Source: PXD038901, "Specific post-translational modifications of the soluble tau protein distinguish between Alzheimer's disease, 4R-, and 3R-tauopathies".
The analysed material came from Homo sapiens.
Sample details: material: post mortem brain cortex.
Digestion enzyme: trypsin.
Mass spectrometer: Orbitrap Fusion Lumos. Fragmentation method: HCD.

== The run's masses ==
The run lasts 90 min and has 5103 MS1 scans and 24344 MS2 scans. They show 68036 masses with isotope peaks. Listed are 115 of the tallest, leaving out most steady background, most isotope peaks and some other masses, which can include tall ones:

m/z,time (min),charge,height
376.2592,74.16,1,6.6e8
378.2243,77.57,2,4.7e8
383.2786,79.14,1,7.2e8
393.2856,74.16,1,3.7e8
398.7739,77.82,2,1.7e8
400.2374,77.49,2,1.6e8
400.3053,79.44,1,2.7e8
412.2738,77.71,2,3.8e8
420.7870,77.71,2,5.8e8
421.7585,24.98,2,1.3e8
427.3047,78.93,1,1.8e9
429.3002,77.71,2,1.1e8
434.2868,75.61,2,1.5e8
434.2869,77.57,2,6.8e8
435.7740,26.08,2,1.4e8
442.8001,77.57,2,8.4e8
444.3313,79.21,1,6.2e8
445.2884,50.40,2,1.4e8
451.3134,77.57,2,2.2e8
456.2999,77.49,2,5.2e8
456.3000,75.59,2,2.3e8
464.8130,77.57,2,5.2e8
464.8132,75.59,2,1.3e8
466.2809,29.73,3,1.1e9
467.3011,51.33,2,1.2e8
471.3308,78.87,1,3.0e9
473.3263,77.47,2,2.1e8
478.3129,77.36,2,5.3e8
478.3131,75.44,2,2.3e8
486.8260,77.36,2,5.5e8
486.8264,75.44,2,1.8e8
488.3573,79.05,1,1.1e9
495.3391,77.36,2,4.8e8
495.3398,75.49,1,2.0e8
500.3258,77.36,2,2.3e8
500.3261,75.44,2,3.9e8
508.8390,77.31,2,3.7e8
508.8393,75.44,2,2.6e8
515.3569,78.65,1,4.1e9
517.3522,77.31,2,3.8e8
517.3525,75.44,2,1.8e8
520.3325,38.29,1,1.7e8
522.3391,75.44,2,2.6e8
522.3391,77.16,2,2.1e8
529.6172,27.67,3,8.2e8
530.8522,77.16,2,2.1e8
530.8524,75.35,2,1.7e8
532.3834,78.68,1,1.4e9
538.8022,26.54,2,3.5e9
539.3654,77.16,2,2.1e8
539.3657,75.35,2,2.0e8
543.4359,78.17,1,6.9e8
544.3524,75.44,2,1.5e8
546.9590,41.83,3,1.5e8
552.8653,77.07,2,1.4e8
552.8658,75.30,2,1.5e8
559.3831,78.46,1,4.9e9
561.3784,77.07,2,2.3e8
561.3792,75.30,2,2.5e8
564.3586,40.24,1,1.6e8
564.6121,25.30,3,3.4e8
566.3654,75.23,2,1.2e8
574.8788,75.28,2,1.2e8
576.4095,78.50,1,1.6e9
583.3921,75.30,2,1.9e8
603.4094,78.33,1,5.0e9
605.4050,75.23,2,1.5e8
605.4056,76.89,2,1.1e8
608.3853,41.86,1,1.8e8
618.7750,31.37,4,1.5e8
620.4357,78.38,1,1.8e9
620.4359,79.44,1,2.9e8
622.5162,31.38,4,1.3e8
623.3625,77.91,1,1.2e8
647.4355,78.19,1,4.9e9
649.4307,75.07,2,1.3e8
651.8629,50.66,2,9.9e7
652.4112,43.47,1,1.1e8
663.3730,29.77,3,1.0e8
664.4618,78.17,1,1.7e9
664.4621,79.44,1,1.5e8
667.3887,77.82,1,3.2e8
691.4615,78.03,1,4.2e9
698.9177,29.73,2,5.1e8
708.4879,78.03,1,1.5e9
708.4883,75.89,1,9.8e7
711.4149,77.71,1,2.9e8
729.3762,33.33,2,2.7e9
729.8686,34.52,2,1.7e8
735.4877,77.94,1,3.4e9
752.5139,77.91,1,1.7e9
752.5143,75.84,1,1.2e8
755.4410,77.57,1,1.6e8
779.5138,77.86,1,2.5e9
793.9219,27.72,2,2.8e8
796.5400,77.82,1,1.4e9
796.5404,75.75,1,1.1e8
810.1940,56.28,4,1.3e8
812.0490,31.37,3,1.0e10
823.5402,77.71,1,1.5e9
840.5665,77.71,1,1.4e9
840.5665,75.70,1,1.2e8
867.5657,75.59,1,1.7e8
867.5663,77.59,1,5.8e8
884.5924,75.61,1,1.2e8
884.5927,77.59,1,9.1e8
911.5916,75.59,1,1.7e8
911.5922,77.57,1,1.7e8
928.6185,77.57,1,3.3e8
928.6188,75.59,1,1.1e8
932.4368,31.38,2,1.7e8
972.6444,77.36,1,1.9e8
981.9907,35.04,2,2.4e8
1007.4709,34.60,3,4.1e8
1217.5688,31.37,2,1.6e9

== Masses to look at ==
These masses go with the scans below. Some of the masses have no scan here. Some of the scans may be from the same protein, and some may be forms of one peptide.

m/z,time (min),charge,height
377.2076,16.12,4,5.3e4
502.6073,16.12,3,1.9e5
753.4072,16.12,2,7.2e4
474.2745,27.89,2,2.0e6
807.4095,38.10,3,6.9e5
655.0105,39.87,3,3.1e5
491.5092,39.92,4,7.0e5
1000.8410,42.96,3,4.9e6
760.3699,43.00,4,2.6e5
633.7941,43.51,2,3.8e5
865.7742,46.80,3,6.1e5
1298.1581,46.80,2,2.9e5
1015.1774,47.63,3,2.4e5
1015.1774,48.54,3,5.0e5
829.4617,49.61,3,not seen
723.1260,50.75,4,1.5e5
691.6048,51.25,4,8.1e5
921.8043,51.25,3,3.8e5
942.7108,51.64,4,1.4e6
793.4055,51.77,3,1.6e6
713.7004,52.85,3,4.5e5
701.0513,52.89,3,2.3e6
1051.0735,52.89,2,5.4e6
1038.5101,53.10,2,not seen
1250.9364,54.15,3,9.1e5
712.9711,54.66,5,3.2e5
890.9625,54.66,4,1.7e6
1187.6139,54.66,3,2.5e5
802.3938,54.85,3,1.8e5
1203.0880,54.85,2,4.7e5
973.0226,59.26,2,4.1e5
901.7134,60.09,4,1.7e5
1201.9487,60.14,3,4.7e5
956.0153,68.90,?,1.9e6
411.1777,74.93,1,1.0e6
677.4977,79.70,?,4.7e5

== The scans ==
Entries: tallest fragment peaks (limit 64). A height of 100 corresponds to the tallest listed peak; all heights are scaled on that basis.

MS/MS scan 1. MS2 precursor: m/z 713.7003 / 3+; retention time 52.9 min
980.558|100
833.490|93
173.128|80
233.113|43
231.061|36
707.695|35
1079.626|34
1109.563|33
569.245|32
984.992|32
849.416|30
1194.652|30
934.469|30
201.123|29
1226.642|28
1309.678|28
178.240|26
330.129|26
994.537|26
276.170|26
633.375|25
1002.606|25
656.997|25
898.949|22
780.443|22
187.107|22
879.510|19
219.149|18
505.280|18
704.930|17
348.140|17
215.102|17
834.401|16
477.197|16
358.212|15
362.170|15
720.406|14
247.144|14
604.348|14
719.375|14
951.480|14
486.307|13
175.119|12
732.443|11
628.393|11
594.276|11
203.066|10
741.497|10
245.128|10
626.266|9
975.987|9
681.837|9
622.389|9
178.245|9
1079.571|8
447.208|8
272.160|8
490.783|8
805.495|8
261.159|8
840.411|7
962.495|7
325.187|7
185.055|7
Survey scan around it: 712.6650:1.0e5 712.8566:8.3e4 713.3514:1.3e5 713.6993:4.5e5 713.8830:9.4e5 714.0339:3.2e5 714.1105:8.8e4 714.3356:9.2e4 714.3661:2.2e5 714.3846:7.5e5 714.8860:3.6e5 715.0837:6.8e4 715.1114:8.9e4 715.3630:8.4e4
Labelled peaks:
175.119 y(1)
741.497 y(7)
1002.606 y(9)
849.416 y(16)^2+
898.949 y(17)^2+
934.469 y(18)^2+
984.992 y(19)^2+
656.997 y(19)^3+
272.160 b(3)
840.411 y(16)-H2O^2+
975.987 y(19)-H2O^2+
325.187 b(4)-H2O
707.695 p-H2O^3+
Top hit: GLTAVSNNAGVDNFGLGLLLR with a calcium ion in place of two protons (+37.947 Da) (unlocalised), probability 0.40

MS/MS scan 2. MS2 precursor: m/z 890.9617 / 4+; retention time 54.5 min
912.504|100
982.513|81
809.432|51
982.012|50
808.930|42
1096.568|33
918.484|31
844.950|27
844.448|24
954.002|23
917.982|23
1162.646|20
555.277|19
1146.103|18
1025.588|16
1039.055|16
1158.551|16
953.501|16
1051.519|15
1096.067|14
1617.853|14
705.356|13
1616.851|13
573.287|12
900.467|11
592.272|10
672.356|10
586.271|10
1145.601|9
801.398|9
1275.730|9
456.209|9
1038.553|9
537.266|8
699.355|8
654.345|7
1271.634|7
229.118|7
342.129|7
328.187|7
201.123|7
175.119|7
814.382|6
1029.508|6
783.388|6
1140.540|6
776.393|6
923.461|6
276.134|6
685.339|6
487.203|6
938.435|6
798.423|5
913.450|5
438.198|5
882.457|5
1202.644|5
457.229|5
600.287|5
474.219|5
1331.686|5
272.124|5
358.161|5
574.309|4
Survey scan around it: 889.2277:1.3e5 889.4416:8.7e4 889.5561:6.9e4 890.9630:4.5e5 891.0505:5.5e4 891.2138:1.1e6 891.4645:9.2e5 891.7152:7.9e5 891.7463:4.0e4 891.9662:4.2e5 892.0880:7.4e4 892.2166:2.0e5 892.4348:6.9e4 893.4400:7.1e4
Labelled peaks:
175.119 y(1)
574.309 y(4)
912.504 y(7)
1025.588 y(8)
1162.646 y(9)
1275.730 y(10)
1616.851 y(13)
808.930 y(13)^2+
844.448 y(14)^2+
917.982 y(15)^2+
953.501 y(16)^2+
982.012 y(17)^2+
1038.553 y(18)^2+
1096.067 y(19)^2+
1145.601 y(20)^2+
272.124 b(3)
474.219 b(5)
573.287 b(6)
672.356 b(7)
801.398 b(8)
900.467 b(9)
1029.508 b(10)
1158.551 b(11)
1271.634 b(12)
798.423 y(6)-NH3
456.209 b(5)-H2O
555.277 b(6)-H2O
654.345 b(7)-H2O
783.388 b(8)-H2O
882.457 b(9)-H2O
1140.540 b(11)-H2O
201.123 int(TV)
229.118 int(VE)
276.134 int(GAF)
328.187 int(VVE)
342.129 int(PED)
358.161 int(EVE)
457.229 int(VEVE)
487.203 int(EVEE)
592.272 int(PEDIH)
705.356 int(PEDIHI)
809.432 y(13)^2+ isotope
844.950 y(14)^2+ isotope
918.484 y(15)^2+ isotope
954.002 y(16)^2+ isotope
982.513 y(17)^2+ isotope
1039.055 y(18)^2+ isotope
1096.568 y(19)^2+ isotope
1146.103 y(20)^2+ isotope
1617.853 y(13) isotope
Top hit: AAETTVVEVEEIVDIGAFAPEDIHIPQIYVHR, probability 0.99

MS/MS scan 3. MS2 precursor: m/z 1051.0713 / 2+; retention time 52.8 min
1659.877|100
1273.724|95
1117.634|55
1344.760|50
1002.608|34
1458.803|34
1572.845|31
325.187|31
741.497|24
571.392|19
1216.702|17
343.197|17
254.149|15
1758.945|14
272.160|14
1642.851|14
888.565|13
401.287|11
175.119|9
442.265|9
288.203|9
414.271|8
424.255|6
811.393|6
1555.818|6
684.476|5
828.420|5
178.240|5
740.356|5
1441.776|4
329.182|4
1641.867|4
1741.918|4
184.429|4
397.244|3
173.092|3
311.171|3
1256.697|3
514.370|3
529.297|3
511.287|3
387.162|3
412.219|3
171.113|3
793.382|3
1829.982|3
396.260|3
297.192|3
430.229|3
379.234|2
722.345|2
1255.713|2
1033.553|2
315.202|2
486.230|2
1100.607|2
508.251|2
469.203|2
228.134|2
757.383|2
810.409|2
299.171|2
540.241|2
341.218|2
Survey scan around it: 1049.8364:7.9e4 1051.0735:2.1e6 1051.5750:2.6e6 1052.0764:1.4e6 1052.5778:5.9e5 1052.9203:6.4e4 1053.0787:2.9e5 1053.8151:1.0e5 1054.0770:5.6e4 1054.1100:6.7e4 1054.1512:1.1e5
Labelled peaks:
175.119 y(1)
288.203 y(2)
401.287 y(3)
514.370 y(4)
571.392 y(5)
684.476 y(6)
741.497 y(7)
888.565 y(8)
1002.608 y(9)
1117.634 y(10)
1216.702 y(11)
1273.724 y(12)
1344.760 y(13)
1458.803 y(14)
1572.845 y(15)
1659.877 y(16)
1758.945 y(17)
1829.982 y(18)
171.113 b(2)
272.160 b(3)
343.197 b(4)
442.265 b(5)
529.297 b(6)
757.383 b(8)
828.420 b(9)
1100.607 y(10)-NH3
1255.713 y(12)-H2O
1256.697 y(12)-NH3
1441.776 y(14)-NH3
1555.818 y(15)-NH3
1641.867 y(16)-H2O
1642.851 y(16)-NH3
1741.918 y(17)-NH3
254.149 b(3)-H2O
325.187 b(4)-H2O
424.255 b(5)-H2O
511.287 b(6)-H2O
740.356 b(8)-NH3
810.409 b(9)-H2O
811.393 b(9)-NH3
315.202 a(4)
414.271 a(5)
173.092 int(TA)
228.134 int(AGV)
341.218 int(GLGL)
387.162 int(SNNA)
Top hit: GLTAVSNNAGVDNFGLGLLLR, probability 0.99

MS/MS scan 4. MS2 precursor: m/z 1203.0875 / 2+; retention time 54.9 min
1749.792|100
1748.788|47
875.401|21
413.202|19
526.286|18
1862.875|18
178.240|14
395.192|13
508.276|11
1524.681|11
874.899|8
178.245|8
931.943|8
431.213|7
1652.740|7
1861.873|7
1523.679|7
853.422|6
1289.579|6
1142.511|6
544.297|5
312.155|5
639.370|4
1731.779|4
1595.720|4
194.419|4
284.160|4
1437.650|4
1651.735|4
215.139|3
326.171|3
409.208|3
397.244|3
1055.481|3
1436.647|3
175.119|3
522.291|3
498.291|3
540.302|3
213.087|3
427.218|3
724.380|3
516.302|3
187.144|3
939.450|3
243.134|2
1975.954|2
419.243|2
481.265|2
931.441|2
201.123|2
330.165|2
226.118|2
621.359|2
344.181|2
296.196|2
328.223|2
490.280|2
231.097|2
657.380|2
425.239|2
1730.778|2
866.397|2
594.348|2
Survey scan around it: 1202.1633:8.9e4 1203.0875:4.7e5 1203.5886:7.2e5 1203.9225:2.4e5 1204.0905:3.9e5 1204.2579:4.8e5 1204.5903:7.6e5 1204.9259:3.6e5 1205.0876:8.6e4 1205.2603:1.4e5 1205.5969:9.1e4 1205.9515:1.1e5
Labelled peaks:
175.119 y(1)
419.243 y(3)
490.280 y(4)
724.380 y(6)
853.422 y(7)
1055.481 y(9)
1142.511 y(10)
1289.579 y(11)
1436.647 y(12)
1523.679 y(13)
1651.735 y(15)
1748.788 y(16)
874.899 y(16)^2+
1861.873 y(17)
931.441 y(17)^2+
231.097 b(2)
330.165 b(3)
431.213 b(4)
544.297 b(5)
657.380 b(6)
1730.778 y(16)-H2O
1731.779 y(16)-NH3
213.087 b(2)-H2O
312.155 b(3)-H2O
413.202 b(4)-H2O
526.286 b(5)-H2O
639.370 b(6)-H2O
516.302 a(5)
226.118 int(PGA)
328.223 int(TIL)
1437.650 y(12) isotope
1524.681 y(13) isotope
1652.740 y(15) isotope
Top hit: ETVTILPGASFFSSDESFAMIR, probability 0.99

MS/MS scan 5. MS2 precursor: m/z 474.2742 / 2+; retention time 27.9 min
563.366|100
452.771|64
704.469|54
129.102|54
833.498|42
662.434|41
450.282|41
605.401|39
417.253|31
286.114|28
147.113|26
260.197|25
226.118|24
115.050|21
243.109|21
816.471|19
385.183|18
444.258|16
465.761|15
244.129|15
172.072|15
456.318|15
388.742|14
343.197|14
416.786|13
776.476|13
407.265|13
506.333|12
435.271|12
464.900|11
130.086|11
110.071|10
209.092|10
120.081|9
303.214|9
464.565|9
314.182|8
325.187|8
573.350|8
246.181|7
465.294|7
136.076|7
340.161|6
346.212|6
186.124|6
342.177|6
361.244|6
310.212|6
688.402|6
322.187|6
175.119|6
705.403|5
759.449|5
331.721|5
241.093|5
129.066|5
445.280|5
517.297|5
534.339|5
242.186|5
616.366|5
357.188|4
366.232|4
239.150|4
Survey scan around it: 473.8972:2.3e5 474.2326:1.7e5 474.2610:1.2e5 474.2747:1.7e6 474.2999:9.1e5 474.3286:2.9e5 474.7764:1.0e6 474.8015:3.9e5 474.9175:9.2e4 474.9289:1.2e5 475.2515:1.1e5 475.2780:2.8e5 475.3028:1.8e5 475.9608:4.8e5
Labelled peaks:
147.113 y(1)
303.214 y(2)
450.282 y(3)
563.366 y(4)
662.434 y(5)
331.721 y(5)^2+
776.476 y(6)
388.742 y(6)^2+
833.498 y(7)
417.253 y(7)^2+
115.050 b(1)
172.072 b(2)
286.114 b(3)
385.183 b(4)
129.102 y(1)-H2O
130.086 y(1)-NH3
759.449 y(6)-NH3
816.471 y(7)-NH3
357.188 a(4)
465.761 p-NH3^2+
120.081 imm F
Top hit: (carb)-AGNVIFRK, probability 0.90

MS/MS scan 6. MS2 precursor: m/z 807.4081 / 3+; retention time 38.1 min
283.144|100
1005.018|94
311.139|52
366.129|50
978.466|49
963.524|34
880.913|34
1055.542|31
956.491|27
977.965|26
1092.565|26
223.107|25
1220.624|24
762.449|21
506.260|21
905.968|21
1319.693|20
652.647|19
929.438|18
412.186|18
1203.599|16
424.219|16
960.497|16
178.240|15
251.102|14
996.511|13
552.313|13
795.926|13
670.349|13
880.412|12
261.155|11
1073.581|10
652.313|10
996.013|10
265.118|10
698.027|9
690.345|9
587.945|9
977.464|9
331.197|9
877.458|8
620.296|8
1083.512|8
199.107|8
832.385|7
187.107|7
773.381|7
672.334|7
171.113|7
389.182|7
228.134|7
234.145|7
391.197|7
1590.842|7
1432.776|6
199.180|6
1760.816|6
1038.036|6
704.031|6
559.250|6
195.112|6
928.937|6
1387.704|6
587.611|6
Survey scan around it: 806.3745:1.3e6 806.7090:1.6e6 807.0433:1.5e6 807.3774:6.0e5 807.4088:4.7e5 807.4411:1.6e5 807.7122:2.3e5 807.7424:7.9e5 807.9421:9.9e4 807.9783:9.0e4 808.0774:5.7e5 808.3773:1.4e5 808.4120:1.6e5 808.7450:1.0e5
Labelled peaks:
261.155 y(2)
424.219 y(3)
552.313 y(4)
762.449 y(6)
963.524 y(9)
1092.565 y(10)
1220.624 y(11)
1319.693 y(12)
1432.776 y(13)
1590.842 y(15)
795.926 y(15)^2+
877.458 y(16)^2+
905.968 y(17)^2+
956.491 y(18)^2+
1005.018 y(19)^2+
670.349 y(19)^3+
1055.542 y(20)^2+
704.031 y(20)^3+
311.139 b(2)
412.186 b(3)
1203.599 y(11)-NH3
996.013 y(19)-H2O^2+
996.511 y(19)-NH3^2+
1083.512 b(10)-H2O
283.144 a(2)
171.113 int(TP-CO)
199.107 int(TP)
228.134 int(VQ)
265.118 int(YT)
Top hit: FYTPTGYGTLVQEGGSPIKYNK, probability 0.99

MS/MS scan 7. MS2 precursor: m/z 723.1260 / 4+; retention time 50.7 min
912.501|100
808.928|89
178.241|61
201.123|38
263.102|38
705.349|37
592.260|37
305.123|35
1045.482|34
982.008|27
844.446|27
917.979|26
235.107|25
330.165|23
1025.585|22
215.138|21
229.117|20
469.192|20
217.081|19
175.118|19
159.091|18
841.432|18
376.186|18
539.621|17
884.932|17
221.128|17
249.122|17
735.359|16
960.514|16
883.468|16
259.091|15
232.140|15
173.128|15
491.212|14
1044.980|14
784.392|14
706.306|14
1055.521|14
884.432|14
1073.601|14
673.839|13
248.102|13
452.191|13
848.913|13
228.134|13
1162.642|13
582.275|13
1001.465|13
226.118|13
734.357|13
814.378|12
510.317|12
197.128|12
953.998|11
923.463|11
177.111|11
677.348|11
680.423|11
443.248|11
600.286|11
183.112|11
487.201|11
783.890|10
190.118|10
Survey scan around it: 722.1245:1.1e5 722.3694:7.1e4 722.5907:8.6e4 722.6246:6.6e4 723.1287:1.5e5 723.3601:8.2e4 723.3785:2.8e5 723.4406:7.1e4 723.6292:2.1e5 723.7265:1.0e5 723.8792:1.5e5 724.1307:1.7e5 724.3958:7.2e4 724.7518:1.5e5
Compared with scan 2, this peptide measures about 671.34 Da lighter. Shared peaks include that scan's y(1), y(7), y(8), y(9), y(13)^2+, y(14)^2+, y(15)^2+ and y(17)^2+. Shifted by that mass: that scan's b(9) to 229.117 (b(2) here), b(11) to 487.201 (b(4) here), b(12) to 600.286 (b(5) here).
Labelled peaks:
175.118 y(1)
912.501 y(7)
1025.585 y(8)
1162.642 y(9)
808.928 y(13)^2+
539.621 y(13)^3+
844.446 y(14)^2+
917.979 y(15)^2+
982.008 y(17)^2+
229.117 b(2)
487.201 b(4)
600.286 b(5)
814.378 b(7)
1055.521 b(10)
469.192 b(4)-H2O
582.275 b(5)-H2O
201.123 a(2)
330.165 a(3)
705.349 int(PEDIHI)
Top hit: EVEEIVDIGAFAPEDIHIPQIYVHR, probability 0.99

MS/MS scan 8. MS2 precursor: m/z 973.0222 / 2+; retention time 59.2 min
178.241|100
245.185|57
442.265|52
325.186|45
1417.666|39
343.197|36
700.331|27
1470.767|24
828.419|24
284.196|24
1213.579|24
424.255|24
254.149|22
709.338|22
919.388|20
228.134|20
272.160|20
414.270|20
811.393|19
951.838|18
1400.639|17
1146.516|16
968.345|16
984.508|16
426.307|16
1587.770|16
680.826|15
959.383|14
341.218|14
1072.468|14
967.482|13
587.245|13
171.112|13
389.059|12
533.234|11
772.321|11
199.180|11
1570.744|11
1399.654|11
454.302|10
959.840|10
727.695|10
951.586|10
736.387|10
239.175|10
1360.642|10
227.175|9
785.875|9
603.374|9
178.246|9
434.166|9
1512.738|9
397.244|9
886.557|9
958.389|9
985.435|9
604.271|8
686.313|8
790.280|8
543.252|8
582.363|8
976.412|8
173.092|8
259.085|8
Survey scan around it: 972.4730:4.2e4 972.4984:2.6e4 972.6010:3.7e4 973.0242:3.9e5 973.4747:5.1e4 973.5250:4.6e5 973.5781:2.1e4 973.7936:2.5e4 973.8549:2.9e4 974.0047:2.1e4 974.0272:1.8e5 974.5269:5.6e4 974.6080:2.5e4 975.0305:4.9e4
Relative to scan 3, this peptide measures about 156.10 Da lighter. Shared peaks include that scan's b(2), b(3), b(4), b(5) and b(9). Moved by the same mass: scan 3's y(3) to 245.185 (y(2) here).
Labelled peaks:
245.185 y(2)
171.112 b(2)
272.160 b(3)
343.197 b(4)
442.265 b(5)
828.419 b(9)
984.508 b(11)
1213.579 b(13)
1360.642 b(14)
1417.666 b(15)
1587.770 b(17)
227.175 y(2)-H2O
254.149 b(3)-H2O
325.186 b(4)-H2O
424.255 b(5)-H2O
811.393 b(9)-NH3
967.482 b(11)-NH3
1399.654 b(15)-H2O
1400.639 b(15)-NH3
1512.738 b(16)-H2O
1570.744 b(17)-NH3
414.270 a(5)
173.092 int(TA)
228.134 int(AGV)
284.196 int(LGL)
341.218 int(GLGL)
434.166 int(DNFG)
Top hit: GLTAVSNNAGVDNFGLGLLL, probability 0.99

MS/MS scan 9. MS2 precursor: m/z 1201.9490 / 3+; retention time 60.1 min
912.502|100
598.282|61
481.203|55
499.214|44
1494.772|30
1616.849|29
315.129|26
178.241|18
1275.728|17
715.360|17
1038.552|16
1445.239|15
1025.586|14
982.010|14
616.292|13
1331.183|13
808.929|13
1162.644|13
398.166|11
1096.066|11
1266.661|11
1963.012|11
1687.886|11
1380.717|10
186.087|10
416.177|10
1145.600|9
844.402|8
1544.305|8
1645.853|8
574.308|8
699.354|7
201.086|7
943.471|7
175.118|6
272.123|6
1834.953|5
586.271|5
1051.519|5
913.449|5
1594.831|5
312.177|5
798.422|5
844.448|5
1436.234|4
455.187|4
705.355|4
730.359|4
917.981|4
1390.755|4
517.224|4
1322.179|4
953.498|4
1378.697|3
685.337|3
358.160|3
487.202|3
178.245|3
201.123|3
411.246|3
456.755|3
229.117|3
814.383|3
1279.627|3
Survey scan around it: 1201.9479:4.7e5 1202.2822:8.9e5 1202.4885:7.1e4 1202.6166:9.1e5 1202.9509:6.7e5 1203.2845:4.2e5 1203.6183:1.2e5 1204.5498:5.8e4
Relative to scan 2, the neutral mass is about 43.01 Da heavier. The peaks in common include that scan's y(13)^2+, y(14)^2+, y(15)^2+, y(16)^2+, y(17)^2+, y(18)^2+, y(19)^2+ and y(20)^2+. Moved by the same mass: scan 2's b(3) to 315.129, b(5) to 517.224, b(6) to 616.292, b(7) to 715.360, b(8) to 844.402.
Labelled peaks:
175.118 y(1)
312.177 y(2)
411.246 y(3)
574.308 y(4)
912.502 y(7)
456.755 y(7)^2+
1025.586 y(8)
1162.644 y(9)
1275.728 y(10)
1390.755 y(11)
1616.849 y(13)
808.929 y(13)^2+
1687.886 y(14)
844.448 y(14)^2+
1834.953 y(15)
917.981 y(15)^2+
953.498 y(16)^2+
1963.012 y(17)
982.010 y(17)^2+
1038.552 y(18)^2+
1096.066 y(19)^2+
1145.600 y(20)^2+
1266.661 y(22)^2+
1331.183 y(23)^2+
1380.717 y(24)^2+
1445.239 y(25)^2+
1494.772 y(26)^2+
1544.305 y(27)^2+
1594.831 y(28)^2+
186.087 b(2)
315.129 b(3)
416.177 b(4)
517.224 b(5)
616.292 b(6)
715.360 b(7)
844.402 b(8)
943.471 b(9)
798.422 y(6)-NH3
1322.179 y(23)-H2O^2+
1436.234 y(25)-H2O^2+
398.166 b(4)-H2O
499.214 b(5)-H2O
598.282 b(6)-H2O
201.086 int(AE)
201.123 int(TV)
229.117 int(VE)
358.160 int(EVE)
487.202 int(EVEE)
705.355 int(PEDIHI)
Top hit: (carb)-AAETTVVEVEEIVDIGAFAPEDIHIPQIYVHR, probability 0.90

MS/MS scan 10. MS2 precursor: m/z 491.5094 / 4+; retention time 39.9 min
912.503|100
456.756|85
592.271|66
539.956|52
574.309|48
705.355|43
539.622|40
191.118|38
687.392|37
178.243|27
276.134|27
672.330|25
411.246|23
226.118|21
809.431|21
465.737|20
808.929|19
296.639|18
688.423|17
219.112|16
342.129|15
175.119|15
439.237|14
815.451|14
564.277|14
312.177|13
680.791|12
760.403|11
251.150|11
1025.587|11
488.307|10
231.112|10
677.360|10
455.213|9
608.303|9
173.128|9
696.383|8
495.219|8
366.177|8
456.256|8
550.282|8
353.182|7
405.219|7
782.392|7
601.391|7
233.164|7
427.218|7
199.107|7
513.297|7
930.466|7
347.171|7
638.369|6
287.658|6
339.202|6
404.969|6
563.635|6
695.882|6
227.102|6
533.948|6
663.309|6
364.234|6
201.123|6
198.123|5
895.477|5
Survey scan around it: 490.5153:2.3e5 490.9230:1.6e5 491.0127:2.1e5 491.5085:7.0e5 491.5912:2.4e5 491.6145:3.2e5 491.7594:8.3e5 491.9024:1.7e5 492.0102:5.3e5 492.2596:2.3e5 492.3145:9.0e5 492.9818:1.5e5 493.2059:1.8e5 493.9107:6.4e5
Compared with scan 7, this peptide measures about 926.47 Da lighter. Shared peaks include that scan's y(1), y(7), y(8), y(13)^2+ and y(13)^3+.
Labelled peaks:
175.119 y(1)
312.177 y(2)
411.246 y(3)
574.309 y(4)
287.658 y(4)^2+
687.392 y(5)
815.451 y(6)
912.503 y(7)
456.756 y(7)^2+
1025.587 y(8)
513.297 y(8)^2+
638.369 y(10)^2+
695.882 y(11)^2+
760.403 y(12)^2+
808.929 y(13)^2+
539.622 y(13)^3+
276.134 b(3)
347.171 b(4)
895.477 y(7)-NH3
191.118 int(AF-CO)
198.123 int(PQ-CO)
199.107 int(PE-CO)
219.112 int(AF)
226.118 int(PQ)
227.102 int(PE)
251.150 int(IH)
339.202 int(IPQ)
342.129 int(PED)
364.234 int(IHI)
366.177 int(DIH)
455.213 int(PEDI)
495.219 int(EDIH)
592.271 int(PEDIH)
705.355 int(PEDIHI)
539.956 y(13)^3+ isotope
696.383 y(11)^2+ isotope
809.431 y(13)^2+ isotope
Top hit: GAFAPEDIHIPQIYVHR, probability 0.99

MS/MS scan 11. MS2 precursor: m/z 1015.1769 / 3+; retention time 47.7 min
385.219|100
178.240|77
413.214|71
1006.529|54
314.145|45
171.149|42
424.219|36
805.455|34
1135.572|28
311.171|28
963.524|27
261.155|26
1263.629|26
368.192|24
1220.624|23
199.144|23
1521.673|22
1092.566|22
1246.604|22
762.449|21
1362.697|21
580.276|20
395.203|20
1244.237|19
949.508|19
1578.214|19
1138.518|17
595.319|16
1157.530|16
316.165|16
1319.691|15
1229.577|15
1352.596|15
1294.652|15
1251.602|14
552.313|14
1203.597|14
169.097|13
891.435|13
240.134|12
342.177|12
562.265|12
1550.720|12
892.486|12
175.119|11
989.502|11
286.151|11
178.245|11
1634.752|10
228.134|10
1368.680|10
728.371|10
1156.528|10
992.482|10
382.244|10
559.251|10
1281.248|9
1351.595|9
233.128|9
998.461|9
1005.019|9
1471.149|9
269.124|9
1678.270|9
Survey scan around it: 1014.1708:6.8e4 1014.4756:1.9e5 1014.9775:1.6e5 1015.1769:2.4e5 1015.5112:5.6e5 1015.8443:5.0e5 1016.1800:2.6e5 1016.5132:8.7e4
Labelled peaks:
261.155 y(2)
424.219 y(3)
595.319 y(4)
805.455 y(6)
892.486 y(7)
949.508 y(8)
1006.529 y(9)
1135.572 y(10)
1263.629 y(11)
1362.697 y(12)
314.145 b(5)
413.214 b(6)
728.371 b(9)
891.435 b(10)
992.482 b(11)
989.502 y(9)-NH3
1246.604 y(11)-NH3
395.203 b(6)-H2O
1550.720 b(17)-H2O
286.151 a(5)
385.219 a(6)
228.134 int(AGV)
316.165 int(PAF)
382.244 int(PIK(carb))
580.276 int(PAFYT)
Top hit: AGGAGVPAFYTPTGYGTLVQEGGSPIK(carb)YNK, probability 0.90

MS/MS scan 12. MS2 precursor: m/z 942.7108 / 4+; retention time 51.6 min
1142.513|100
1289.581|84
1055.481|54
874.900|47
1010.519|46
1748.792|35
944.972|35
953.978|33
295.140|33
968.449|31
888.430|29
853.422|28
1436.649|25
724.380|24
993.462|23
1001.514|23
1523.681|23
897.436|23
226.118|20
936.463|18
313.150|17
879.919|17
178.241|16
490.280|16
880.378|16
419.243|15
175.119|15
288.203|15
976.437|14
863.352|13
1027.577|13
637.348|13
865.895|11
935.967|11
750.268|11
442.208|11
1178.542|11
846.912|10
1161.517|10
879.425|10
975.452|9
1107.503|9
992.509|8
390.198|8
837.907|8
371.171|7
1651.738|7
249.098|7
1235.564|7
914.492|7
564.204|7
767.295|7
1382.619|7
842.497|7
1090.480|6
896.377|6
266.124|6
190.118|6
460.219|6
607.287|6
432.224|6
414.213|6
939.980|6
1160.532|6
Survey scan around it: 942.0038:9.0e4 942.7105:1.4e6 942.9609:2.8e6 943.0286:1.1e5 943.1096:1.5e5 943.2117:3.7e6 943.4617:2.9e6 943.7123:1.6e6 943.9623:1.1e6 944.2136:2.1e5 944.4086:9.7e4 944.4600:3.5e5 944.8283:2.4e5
Compared with scan 4, the neutral mass is about 1362.65 Da heavier. Shared peaks include scan 4's y(9), y(10), y(11), y(12), y(13), y(15), y(16) and y(16)^2+.
Labelled peaks:
175.119 y(1)
288.203 y(2)
419.243 y(3)
490.280 y(4)
637.348 y(5)
724.380 y(6)
853.422 y(7)
968.449 y(8)
1055.481 y(9)
1142.513 y(10)
1289.581 y(11)
1436.649 y(12)
1523.681 y(13)
1651.738 y(15)
1748.792 y(16)
874.900 y(16)^2+
266.124 b(2)
767.295 b(7)
880.378 b(8)
993.462 b(9)
1107.503 b(10)
1178.542 b(11)
1235.564 b(12)
846.912 b(16)^2+
897.436 b(17)^2+
953.978 b(18)^2+
1010.519 b(19)^2+
865.895 y(16)-H2O^2+
249.098 b(2)-NH3
564.204 b(5)-NH3
750.268 b(7)-NH3
863.352 b(8)-NH3
975.452 b(9)-H2O
976.437 b(9)-NH3
1090.480 b(10)-NH3
1160.532 b(11)-H2O
1161.517 b(11)-NH3
837.907 b(16)-H2O^2+
888.430 b(17)-H2O^2+
944.972 b(18)-H2O^2+
1001.514 b(19)-H2O^2+
226.118 int(PGA)
313.150 int(PGAS)
460.219 int(PGASF)
607.287 int(PGASFF)
Top hit: QHEADADLINAGKETVTILPGASFFSSDESFAMIR, probability 0.99

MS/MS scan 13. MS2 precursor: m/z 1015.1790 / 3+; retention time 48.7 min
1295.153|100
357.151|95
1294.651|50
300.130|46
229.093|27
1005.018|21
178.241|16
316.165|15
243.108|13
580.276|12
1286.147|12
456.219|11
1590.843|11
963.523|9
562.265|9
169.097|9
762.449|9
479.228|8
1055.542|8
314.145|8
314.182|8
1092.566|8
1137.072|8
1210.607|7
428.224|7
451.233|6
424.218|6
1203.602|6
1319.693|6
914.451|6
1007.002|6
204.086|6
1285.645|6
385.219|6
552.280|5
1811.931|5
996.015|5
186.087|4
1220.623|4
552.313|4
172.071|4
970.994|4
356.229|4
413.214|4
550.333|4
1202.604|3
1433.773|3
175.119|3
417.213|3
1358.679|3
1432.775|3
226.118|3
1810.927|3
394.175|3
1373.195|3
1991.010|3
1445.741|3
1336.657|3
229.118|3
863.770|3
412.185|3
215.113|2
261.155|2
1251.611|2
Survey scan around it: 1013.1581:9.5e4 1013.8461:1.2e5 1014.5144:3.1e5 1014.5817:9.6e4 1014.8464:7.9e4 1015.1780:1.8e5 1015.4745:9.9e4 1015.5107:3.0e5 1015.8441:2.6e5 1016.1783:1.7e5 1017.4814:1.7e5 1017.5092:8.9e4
Compared with scan 6, the neutral mass is about 623.31 Da heavier. The peaks in common include that scan's y(9), y(10), y(11), y(12), y(13), y(15), y(19)^2+ and y(20)^2+.
Labelled peaks:
261.155 y(2)
424.218 y(3)
552.313 y(4)
762.449 y(6)
963.523 y(9)
1092.566 y(10)
1220.623 y(11)
1319.693 y(12)
1432.775 y(13)
1590.843 y(15)
1810.927 y(17)
1005.018 y(19)^2+
1055.542 y(20)^2+
1137.072 y(21)^2+
1210.607 y(22)^2+
1294.651 y(24)^2+
172.071 b(2)
229.093 b(3)
300.130 b(4)
357.151 b(5)
456.219 b(6)
1202.604 y(11)-H2O
1203.602 y(11)-NH3
1991.010 y(19)-H2O
996.015 y(19)-H2O^2+
1285.645 y(24)-H2O^2+
1286.147 y(24)-NH3^2+
428.224 a(6)
169.097 int(PA)
186.087 int(GGA)
243.108 int(GGAG)
316.165 int(PAF)
394.175 int(FYT-H2O)
412.185 int(FYT)
479.228 int(PAFY)
580.276 int(PAFYT)
1295.153 y(24)^2+ isotope
1433.773 y(13) isotope
1811.931 y(17) isotope
Top hit: (carb)-AGGAGVPAFYTPTGYGTLVQEGGSPIKYNK, probability 0.90

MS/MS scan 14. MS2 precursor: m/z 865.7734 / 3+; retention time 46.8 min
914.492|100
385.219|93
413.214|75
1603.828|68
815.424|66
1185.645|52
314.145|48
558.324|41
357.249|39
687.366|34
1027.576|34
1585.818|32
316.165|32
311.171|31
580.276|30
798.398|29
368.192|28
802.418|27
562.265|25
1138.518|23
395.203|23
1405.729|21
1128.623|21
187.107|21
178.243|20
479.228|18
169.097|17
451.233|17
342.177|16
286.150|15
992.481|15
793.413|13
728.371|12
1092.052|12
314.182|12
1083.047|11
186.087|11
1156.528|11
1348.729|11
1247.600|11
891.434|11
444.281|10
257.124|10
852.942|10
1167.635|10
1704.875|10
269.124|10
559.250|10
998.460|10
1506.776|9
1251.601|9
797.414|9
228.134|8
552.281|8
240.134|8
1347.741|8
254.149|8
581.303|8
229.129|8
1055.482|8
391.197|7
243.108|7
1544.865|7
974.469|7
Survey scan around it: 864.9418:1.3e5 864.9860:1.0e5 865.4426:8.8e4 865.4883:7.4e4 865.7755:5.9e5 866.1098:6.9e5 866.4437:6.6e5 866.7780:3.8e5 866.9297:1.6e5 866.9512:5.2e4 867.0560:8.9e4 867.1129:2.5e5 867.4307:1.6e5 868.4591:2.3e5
Relative to scan 11, this peptide measures about 448.21 Da lighter. The peaks in common include that scan's b(5), b(6), b(9), b(10) and b(11). Shifted by that mass: scan 11's y(6) to 357.249 (y(3) here), y(7) to 444.281 (y(4) here), y(9) to 558.324 (y(6) here), y(10) to 687.366 (y(7) here), y(11) to 815.424 (y(8) here).
Labelled peaks:
357.249 y(3)
444.281 y(4)
558.324 y(6)
687.366 y(7)
815.424 y(8)
914.492 y(9)
1027.576 y(10)
1128.623 y(11)
1185.645 y(12)
1405.729 y(14)
1506.776 y(15)
1603.828 y(16)
802.418 y(16)^2+
1704.875 y(17)
852.942 y(17)^2+
1092.052 y(21)^2+
186.087 b(3)
257.124 b(4)
314.145 b(5)
413.214 b(6)
581.303 b(8)
728.371 b(9)
891.434 b(10)
992.481 b(11)
1247.600 b(14)
797.414 y(8)-H2O
798.398 y(8)-NH3
1167.635 y(12)-H2O
1585.818 y(16)-H2O
793.413 y(16)-H2O^2+
1083.047 y(21)-H2O^2+
395.203 b(6)-H2O
974.469 b(11)-H2O
229.129 a(4)
286.150 a(5)
385.219 a(6)
169.097 int(PA)
228.134 int(VQ)
243.108 int(GGAG)
254.149 int(GVP)
316.165 int(PAF)
479.228 int(PAFY)
580.276 int(PAFYT)
Top hit: AGGAGVPAFYTPTGYGTLVQEGGSPIK, probability 0.99

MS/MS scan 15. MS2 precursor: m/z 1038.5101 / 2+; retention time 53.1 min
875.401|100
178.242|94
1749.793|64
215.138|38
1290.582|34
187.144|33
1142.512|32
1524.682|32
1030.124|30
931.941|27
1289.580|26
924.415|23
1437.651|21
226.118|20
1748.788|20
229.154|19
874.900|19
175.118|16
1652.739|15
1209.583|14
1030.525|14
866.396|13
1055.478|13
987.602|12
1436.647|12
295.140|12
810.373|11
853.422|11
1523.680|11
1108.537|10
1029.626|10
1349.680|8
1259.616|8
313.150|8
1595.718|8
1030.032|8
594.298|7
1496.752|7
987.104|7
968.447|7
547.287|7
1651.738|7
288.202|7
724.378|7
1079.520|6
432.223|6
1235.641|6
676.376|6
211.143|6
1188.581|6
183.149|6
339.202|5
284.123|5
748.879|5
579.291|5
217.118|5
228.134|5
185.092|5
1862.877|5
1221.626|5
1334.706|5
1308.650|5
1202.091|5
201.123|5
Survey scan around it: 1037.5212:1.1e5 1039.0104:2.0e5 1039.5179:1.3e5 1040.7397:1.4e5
Against scan 4, the neutral mass is about 329.15 Da lighter. Recurring here: that scan's y(9), y(10), y(11), y(12), y(13), y(15), y(16) and y(16)^2+. Shifted by that mass: scan 4's b(5) to 215.138 (b(2) here).
Labelled peaks:
175.118 y(1)
288.202 y(2)
724.378 y(6)
853.422 y(7)
968.447 y(8)
1055.478 y(9)
1142.512 y(10)
1289.580 y(11)
1436.647 y(12)
1523.680 y(13)
1651.738 y(15)
1748.788 y(16)
874.900 y(16)^2+
215.138 b(2)
187.144 a(2)
226.118 int(PGA)
313.150 int(PGAS)
339.202 int(LPGA)
1290.582 y(11) isotope
Top hit: TILPGASFFSSDESFAMIR, probability 0.99

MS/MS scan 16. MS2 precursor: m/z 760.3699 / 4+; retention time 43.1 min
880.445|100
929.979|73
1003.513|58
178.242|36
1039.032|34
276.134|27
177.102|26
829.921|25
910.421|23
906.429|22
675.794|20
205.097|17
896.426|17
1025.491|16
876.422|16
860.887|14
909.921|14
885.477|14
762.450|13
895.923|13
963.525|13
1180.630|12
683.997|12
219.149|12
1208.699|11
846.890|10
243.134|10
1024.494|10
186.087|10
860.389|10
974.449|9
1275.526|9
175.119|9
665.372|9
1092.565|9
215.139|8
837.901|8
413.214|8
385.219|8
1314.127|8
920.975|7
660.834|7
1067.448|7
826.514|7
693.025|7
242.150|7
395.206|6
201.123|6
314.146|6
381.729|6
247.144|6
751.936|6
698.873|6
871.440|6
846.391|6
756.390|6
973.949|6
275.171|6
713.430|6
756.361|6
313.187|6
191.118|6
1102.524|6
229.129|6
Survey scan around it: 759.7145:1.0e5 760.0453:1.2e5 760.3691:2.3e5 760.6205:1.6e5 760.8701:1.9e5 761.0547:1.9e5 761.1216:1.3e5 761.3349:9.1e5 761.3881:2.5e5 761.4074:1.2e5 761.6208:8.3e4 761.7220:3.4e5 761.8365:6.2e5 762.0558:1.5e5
Labelled peaks:
762.450 y(6)
381.729 y(6)^2+
963.525 y(9)
896.426 y(16)^2+
186.087 b(3)
314.146 b(5)
413.214 b(6)
395.206 b(6)-H2O
385.219 a(6)
Top hit: AGGAGVPAFYTPTGYGTLVQEGGSPIKYNK and a calcium ion in place of two protons (+37.947 Da), position not fixed by the fragments, probability 0.40

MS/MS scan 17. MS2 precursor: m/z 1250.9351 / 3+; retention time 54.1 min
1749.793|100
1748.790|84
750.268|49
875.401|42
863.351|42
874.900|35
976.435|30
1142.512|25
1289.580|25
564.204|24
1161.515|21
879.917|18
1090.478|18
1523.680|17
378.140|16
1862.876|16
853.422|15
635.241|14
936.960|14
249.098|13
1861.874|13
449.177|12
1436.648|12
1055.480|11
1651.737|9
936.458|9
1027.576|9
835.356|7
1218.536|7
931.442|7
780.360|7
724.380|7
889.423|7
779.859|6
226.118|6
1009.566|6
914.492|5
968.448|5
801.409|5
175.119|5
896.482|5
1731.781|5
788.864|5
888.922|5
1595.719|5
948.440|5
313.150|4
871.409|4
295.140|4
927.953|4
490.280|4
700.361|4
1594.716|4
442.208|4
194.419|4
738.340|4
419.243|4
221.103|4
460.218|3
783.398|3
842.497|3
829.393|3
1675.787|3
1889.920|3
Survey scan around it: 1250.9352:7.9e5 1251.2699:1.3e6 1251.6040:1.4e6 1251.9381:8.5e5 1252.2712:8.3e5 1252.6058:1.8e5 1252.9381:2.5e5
Compared with scan 12, this peptide measures about 17.03 Da lighter. The peaks in common include that scan's y(9), y(10), y(11), y(12), y(13), y(15), y(16) and y(16)^2+. Shifted by that mass: scan 12's b(2) to 249.098, b(7) to 750.268, b(8) to 863.351, b(9) to 976.435, b(10) to 1090.478.
Labelled peaks:
175.119 y(1)
419.243 y(3)
490.280 y(4)
724.380 y(6)
853.422 y(7)
968.448 y(8)
1055.480 y(9)
1142.512 y(10)
1289.580 y(11)
1436.648 y(12)
1523.680 y(13)
1594.716 y(14)
1651.737 y(15)
1748.790 y(16)
874.900 y(16)^2+
1861.874 y(17)
931.442 y(17)^2+
249.098 b(2)
378.140 b(3)
449.177 b(4)
564.204 b(5)
635.241 b(6)
750.268 b(7)
863.351 b(8)
976.435 b(9)
1090.478 b(10)
1161.515 b(11)
1218.536 b(12)
738.340 b(14)^2+
788.864 b(15)^2+
1675.787 b(16)
888.922 b(17)^2+
1889.920 b(18)
779.859 b(15)-H2O^2+
829.393 b(16)-H2O^2+
879.917 b(17)-H2O^2+
936.458 b(18)-H2O^2+
221.103 a(2)
835.356 a(8)
948.440 a(9)
226.118 int(PGA)
313.150 int(PGAS)
460.218 int(PGASF)
780.360 b(15)-H2O^2+ isotope
875.401 y(16)^2+ isotope
889.423 b(17)^2+ isotope
936.960 b(18)-H2O^2+ isotope
1595.719 y(14) isotope
1749.793 y(16) isotope
1862.876 y(17) isotope
Top hit: (pyro)-QHEADADLINAGKETVTILPGASFFSSDESFAMIR, probability 0.99

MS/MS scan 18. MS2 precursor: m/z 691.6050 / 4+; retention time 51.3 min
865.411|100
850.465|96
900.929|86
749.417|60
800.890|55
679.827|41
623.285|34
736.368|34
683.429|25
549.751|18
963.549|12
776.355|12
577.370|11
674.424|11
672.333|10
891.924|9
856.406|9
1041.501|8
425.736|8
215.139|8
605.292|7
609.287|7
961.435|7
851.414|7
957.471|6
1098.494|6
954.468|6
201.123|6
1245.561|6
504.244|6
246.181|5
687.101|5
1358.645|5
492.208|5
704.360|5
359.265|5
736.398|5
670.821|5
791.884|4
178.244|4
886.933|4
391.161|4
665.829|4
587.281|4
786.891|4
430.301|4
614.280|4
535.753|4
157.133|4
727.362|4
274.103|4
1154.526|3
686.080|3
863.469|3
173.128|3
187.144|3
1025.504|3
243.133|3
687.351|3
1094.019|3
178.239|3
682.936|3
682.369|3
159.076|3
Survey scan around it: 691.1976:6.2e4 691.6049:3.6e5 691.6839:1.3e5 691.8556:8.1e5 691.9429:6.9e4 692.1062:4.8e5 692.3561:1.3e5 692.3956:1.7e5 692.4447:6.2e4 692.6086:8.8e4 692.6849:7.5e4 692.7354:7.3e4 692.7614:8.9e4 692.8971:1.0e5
Labelled peaks:
246.181 y(2)
359.265 y(3)
430.301 y(4)
577.370 y(5)
749.417 y(7)
850.465 y(8)
425.736 y(8)^2+
963.549 y(9)
776.355 b(6)
961.435 b(8)
1098.494 b(9)
549.751 b(9)^2+
1245.561 b(10)
623.285 b(10)^2+
1358.645 b(11)
679.827 b(11)^2+
736.368 b(12)^2+
800.890 b(13)^2+
865.411 b(14)^2+
900.929 b(15)^2+
957.471 b(16)^2+
672.333 b(17)^3+
1094.019 b(19)^2+
614.280 b(10)-H2O^2+
670.821 b(11)-H2O^2+
727.362 b(12)-H2O^2+
791.884 b(13)-H2O^2+
856.406 b(14)-H2O^2+
891.924 b(15)-H2O^2+
201.123 a(2)
687.101 p-H2O^4+
687.351 p-NH3^4+
159.076 int(TG)
187.144 int(IT-CO)
215.139 int(IT)
243.133 int(LE)
274.103 int(TGD)
391.161 int(GDFA)
Top hit: EVREFN(deam)GQHFILEEAITGDFALVK, probability 0.90

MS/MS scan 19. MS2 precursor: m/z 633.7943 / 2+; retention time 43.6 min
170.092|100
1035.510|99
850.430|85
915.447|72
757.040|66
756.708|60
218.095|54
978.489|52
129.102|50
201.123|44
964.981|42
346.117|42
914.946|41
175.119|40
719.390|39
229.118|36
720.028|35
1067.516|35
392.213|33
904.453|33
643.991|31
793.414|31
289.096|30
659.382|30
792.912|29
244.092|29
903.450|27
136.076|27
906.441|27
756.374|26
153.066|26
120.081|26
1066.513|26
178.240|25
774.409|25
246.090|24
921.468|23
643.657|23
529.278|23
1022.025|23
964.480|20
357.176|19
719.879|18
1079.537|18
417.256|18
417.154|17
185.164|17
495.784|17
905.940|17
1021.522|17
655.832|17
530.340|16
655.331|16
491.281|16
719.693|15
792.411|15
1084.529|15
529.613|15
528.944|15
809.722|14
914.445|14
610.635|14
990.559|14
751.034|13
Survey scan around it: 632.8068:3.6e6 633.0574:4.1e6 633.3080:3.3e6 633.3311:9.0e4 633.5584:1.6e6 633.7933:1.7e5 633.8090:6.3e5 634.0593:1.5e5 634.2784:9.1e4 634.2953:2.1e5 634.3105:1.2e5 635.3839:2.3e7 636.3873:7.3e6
Labelled peaks:
392.213 y(4)
491.281 y(5)
719.390 y(7)
850.430 y(8)
921.468 y(9)
978.489 y(10)
1035.510 y(11)
289.096 b(3)
346.117 b(4)
417.154 b(5)
129.102 y(1)-H2O
201.123 y(2)-NH3
903.450 y(9)-H2O
246.090 int(MGG)
Top hit: (carb)-GMGGAMDLVSSAK, probability 0.90

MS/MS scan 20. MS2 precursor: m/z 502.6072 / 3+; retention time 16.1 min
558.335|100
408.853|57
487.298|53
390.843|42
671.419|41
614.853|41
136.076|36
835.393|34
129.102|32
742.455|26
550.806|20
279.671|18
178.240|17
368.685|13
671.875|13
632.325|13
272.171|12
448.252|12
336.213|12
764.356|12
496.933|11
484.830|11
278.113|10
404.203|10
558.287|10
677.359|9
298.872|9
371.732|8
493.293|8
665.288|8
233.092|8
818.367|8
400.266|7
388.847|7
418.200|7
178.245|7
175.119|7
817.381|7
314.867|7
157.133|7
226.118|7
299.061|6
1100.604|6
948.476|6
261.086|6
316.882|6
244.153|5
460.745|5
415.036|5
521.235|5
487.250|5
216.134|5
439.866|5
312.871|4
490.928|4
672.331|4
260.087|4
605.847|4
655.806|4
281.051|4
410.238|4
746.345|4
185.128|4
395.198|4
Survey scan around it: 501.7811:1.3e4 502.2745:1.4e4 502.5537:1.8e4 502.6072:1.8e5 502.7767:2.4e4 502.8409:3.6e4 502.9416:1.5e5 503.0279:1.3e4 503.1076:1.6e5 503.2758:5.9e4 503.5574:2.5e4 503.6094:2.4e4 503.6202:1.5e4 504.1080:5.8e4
Labelled peaks:
175.119 y(1)
272.171 y(2)
400.266 y(3)
487.298 y(4)
244.153 y(4)^2+
558.335 y(5)
279.671 y(5)^2+
671.419 y(6)
336.213 y(6)^2+
742.455 y(7)
371.732 y(7)^2+
493.293 y(10)^2+
1100.604 y(11)
550.806 y(11)^2+
614.853 y(12)^2+
410.238 y(12)^3+
671.875 y(13)^2+
448.252 y(13)^3+
278.113 b(2)
521.235 b(4)
665.288 b(6)
764.356 b(7)
835.393 b(8)
418.200 b(8)^2+
948.476 b(9)
605.847 y(12)-H2O^2+
261.086 b(2)-NH3
746.345 b(7)-H2O
817.381 b(8)-H2O
818.367 b(8)-NH3
496.933 p-NH3^3+
157.133 int(AI-CO)
185.128 int(AI)
216.134 int(SK)
260.087 int(DGS)
136.076 imm Y
Top hit: YNKDGSVAIASKPR, probability 0.99

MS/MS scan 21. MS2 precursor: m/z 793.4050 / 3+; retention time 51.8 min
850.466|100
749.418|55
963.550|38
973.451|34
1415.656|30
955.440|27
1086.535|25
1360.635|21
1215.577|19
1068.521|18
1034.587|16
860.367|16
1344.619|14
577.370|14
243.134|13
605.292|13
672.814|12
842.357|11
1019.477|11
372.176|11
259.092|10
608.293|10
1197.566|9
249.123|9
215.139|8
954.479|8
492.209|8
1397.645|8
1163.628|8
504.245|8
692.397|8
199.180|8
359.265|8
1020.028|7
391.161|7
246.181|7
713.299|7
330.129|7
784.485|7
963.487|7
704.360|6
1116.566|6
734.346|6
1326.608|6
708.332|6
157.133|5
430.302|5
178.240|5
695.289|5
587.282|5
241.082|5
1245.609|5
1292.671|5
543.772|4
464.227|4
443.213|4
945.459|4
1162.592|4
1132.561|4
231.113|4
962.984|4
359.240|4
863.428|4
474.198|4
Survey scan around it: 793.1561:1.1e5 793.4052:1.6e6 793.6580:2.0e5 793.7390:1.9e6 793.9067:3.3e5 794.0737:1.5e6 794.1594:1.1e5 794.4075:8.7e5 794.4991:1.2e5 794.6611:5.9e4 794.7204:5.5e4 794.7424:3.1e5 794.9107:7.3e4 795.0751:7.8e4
Compared with scan 18, the neutral mass is about 385.20 Da lighter. Shared peaks include that scan's y(2), y(3), y(4), y(5), y(7), y(8) and y(9). Shifted by that mass, divided by the ion's charge: scan 18's b(6) to 391.161 (b(3) here), b(9) to 713.299 (b(6) here), b(10) to 860.367 (b(7) here), b(11) to 973.451 (b(8) here), b(12)^2+ to 543.772 (b(9)^2+ here).
Labelled peaks:
246.181 y(2)
359.265 y(3)
430.302 y(4)
577.370 y(5)
692.397 y(6)
749.418 y(7)
850.466 y(8)
963.550 y(9)
1034.587 y(10)
1163.628 y(11)
1292.671 y(12)
391.161 b(3)
713.299 b(6)
860.367 b(7)
973.451 b(8)
1086.535 b(9)
543.772 b(9)^2+
1215.577 b(10)
608.293 b(10)^2+
1344.619 b(11)
672.814 b(11)^2+
1415.656 b(12)
708.332 b(12)^2+
695.289 b(6)-H2O
842.357 b(7)-H2O
955.440 b(8)-H2O
1068.521 b(9)-H2O
1197.566 b(10)-H2O
1326.608 b(11)-H2O
1397.645 b(12)-H2O
249.123 a(2)
945.459 a(8)
215.139 int(IT)
241.082 int(EE-H2O)
243.134 int(LE)
259.092 int(EE)
330.129 int(EEA)
372.176 int(LEE)
443.213 int(LEEA)
Top hit: EFNGQHFILEEAITGDFALVK, probability 0.99

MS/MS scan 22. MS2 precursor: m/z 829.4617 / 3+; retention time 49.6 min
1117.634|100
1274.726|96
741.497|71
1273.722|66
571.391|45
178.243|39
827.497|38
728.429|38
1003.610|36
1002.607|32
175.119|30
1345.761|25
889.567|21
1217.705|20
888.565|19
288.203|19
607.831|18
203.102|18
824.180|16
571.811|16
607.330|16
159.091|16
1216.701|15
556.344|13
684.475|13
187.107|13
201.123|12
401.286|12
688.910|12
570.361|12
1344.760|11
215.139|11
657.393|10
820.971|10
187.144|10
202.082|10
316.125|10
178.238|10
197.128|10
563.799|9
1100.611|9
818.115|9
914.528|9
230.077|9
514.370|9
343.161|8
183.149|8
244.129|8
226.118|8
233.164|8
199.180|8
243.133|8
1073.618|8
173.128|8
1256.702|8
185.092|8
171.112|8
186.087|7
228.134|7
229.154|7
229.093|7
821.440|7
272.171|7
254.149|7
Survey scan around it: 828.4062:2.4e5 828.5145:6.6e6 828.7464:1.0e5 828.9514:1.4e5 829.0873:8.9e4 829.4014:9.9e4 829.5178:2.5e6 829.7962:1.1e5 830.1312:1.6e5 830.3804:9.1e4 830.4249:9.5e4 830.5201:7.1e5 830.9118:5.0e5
Compared with scan 3, this peptide measures about 385.24 Da heavier. Recurring here: that scan's y(6), y(7), y(8), y(9), y(10), y(11), y(12) and y(13). Moved by the same mass: that scan's b(2) to 556.344 (b(6) here), b(3) to 657.393 (b(7) here), b(4) to 728.429 (b(8) here), b(5) to 827.497 (b(9) here), b(6) to 914.528 (b(10) here).
Labelled peaks:
175.119 y(1)
288.203 y(2)
401.286 y(3)
514.370 y(4)
571.391 y(5)
684.475 y(6)
741.497 y(7)
888.565 y(8)
1002.607 y(9)
1117.634 y(10)
1216.701 y(11)
1273.722 y(12)
1344.760 y(13)
556.344 b(6)
657.393 b(7)
728.429 b(8)
827.497 b(9)
914.528 b(10)
571.811 b(12)^2+
607.330 b(13)^2+
1100.611 y(10)-NH3
1256.702 y(12)-NH3
821.440 y(16)-H2O^2+
171.112 int(GL)
186.087 int(NA)
187.107 int(VS)
187.144 int(LT-CO)
197.128 int(LT-H2O)
202.082 int(SN)
215.139 int(LT)
228.134 int(AGV)
229.093 int(NN)
230.077 int(DN)
316.125 int(SNN)
343.161 int(AGVD)
607.831 b(13)^2+ isotope
889.567 y(8) isotope
1003.610 y(9) isotope
1217.705 y(11) isotope
1274.726 y(12) isotope
Top hit: TGVKGLTAVSNNAGVDNFGLGLLLR, probability 0.99

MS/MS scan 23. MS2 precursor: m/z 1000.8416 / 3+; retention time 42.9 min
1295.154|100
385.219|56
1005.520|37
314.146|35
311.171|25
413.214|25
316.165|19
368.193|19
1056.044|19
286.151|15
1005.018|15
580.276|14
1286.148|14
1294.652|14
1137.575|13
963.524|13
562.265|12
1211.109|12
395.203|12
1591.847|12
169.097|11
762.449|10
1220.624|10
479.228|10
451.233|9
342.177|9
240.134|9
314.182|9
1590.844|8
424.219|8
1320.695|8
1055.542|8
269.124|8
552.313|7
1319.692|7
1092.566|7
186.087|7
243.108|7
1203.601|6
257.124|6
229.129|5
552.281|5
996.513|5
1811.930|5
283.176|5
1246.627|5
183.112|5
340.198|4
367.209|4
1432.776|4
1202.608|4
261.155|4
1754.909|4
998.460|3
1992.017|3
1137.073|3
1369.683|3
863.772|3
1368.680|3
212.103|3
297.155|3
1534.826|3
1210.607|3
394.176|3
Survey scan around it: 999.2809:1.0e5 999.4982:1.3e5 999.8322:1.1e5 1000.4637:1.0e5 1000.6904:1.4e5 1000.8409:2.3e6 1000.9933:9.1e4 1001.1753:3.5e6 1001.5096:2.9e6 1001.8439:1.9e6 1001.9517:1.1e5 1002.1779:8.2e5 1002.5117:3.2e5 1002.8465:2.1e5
Against scan 11, the neutral mass is about 43.01 Da lighter. Shared peaks include that scan's b(5), b(6), y(2) and y(3). Moved by the same mass: scan 11's y(4) to 552.313, y(6) to 762.449, y(9) to 963.524, y(10) to 1092.566, y(11) to 1220.624.
Labelled peaks:
261.155 y(2)
424.219 y(3)
552.313 y(4)
762.449 y(6)
963.524 y(9)
1092.566 y(10)
1220.624 y(11)
1319.692 y(12)
1432.776 y(13)
1590.844 y(15)
1005.018 y(19)^2+
1055.542 y(20)^2+
1137.073 y(21)^2+
1210.607 y(22)^2+
1294.652 y(24)^2+
186.087 b(3)
257.124 b(4)
314.146 b(5)
413.214 b(6)
1202.608 y(11)-H2O
1203.601 y(11)-NH3
1992.017 y(19)-NH3
996.513 y(19)-NH3^2+
1286.148 y(24)-NH3^2+
395.203 b(6)-H2O
229.129 a(4)
286.151 a(5)
385.219 a(6)
243.108 int(GGAG)
316.165 int(PAF)
479.228 int(PAFY)
580.276 int(PAFYT)
1056.044 y(20)^2+ isotope
1320.695 y(12) isotope
1591.847 y(15) isotope
Top hit: AGGAGVPAFYTPTGYGTLVQEGGSPIKYNK, probability 0.99

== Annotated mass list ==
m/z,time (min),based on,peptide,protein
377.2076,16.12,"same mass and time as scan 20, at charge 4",YNKDGSVAIASKPR,OXCT1
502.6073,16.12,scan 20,YNKDGSVAIASKPR,OXCT1
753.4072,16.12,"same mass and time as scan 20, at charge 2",YNKDGSVAIASKPR,OXCT1
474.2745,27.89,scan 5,(carb)-AGNVIFRK,OXCT1
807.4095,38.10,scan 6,FYTPTGYGTLVQEGGSPIKYNK,OXCT1
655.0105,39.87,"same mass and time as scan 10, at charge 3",GAFAPEDIHIPQIYVHR,OXCT1
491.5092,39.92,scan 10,GAFAPEDIHIPQIYVHR,OXCT1
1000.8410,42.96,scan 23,AGGAGVPAFYTPTGYGTLVQEGGSPIKYNK,OXCT1
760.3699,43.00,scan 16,AGGAGVPAFYTPTGYGTLVQEGGSPIKYNK + a calcium ion in place of two protons (+37.947 Da) (site open) (only a guess),"OXCT1, if the peptide is right"
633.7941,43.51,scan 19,(carb)-GMGGAMDLVSSAK,OXCT1
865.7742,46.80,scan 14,AGGAGVPAFYTPTGYGTLVQEGGSPIK,OXCT1
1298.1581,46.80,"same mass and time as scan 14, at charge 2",AGGAGVPAFYTPTGYGTLVQEGGSPIK,OXCT1
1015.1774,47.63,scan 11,AGGAGVPAFYTPTGYGTLVQEGGSPIK(carb)YNK,OXCT1
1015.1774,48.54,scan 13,(carb)-AGGAGVPAFYTPTGYGTLVQEGGSPIKYNK,OXCT1
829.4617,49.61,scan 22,TGVKGLTAVSNNAGVDNFGLGLLLR,OXCT1
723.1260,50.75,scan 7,EVEEIVDIGAFAPEDIHIPQIYVHR,OXCT1
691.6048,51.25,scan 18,EVREFN(deam)GQHFILEEAITGDFALVK,OXCT1
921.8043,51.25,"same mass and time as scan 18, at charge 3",EVREFN(deam)GQHFILEEAITGDFALVK,OXCT1
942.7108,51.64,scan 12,QHEADADLINAGKETVTILPGASFFSSDESFAMIR,OXCT1
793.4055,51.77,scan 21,EFNGQHFILEEAITGDFALVK,OXCT1
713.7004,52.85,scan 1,"GLTAVSNNAGVDNFGLGLLLR, carrying a calcium ion in place of two protons (+37.947 Da) at an undetermined site (only a guess)","OXCT1, if the peptide is right"
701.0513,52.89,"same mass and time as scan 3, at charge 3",GLTAVSNNAGVDNFGLGLLLR,OXCT1
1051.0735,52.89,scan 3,GLTAVSNNAGVDNFGLGLLLR,OXCT1
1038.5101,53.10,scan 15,TILPGASFFSSDESFAMIR,OXCT1
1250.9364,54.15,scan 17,(pyro)-QHEADADLINAGKETVTILPGASFFSSDESFAMIR,OXCT1
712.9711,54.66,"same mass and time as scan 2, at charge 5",AAETTVVEVEEIVDIGAFAPEDIHIPQIYVHR,OXCT1
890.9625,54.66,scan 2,AAETTVVEVEEIVDIGAFAPEDIHIPQIYVHR,OXCT1
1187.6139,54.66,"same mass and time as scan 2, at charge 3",AAETTVVEVEEIVDIGAFAPEDIHIPQIYVHR,OXCT1
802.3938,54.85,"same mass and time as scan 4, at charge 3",ETVTILPGASFFSSDESFAMIR,OXCT1
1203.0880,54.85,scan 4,ETVTILPGASFFSSDESFAMIR,OXCT1
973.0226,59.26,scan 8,GLTAVSNNAGVDNFGLGLLL,OXCT1
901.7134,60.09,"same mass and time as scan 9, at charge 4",(carb)-AAETTVVEVEEIVDIGAFAPEDIHIPQIYVHR,OXCT1
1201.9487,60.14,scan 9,(carb)-AAETTVVEVEEIVDIGAFAPEDIHIPQIYVHR,OXCT1
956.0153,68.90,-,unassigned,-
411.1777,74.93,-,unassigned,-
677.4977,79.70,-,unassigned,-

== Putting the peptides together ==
- Scans 2, 3, 4, 5, 6, 7, 8, 9, 10, 11, 12, 13, 14, 15, 17, 18, 19, 20, 21, 22 and 23: 17 peptides of Succinyl-CoA:3-ketoacid coenzyme A transferase 1, mitochondrial (OXCT1, P55809). These scans cover residues 80-104, 147-211, 218-225, 237-268, 356-390 and 422-434 of its 520 residues. Scans 1 and 16 may belong here too.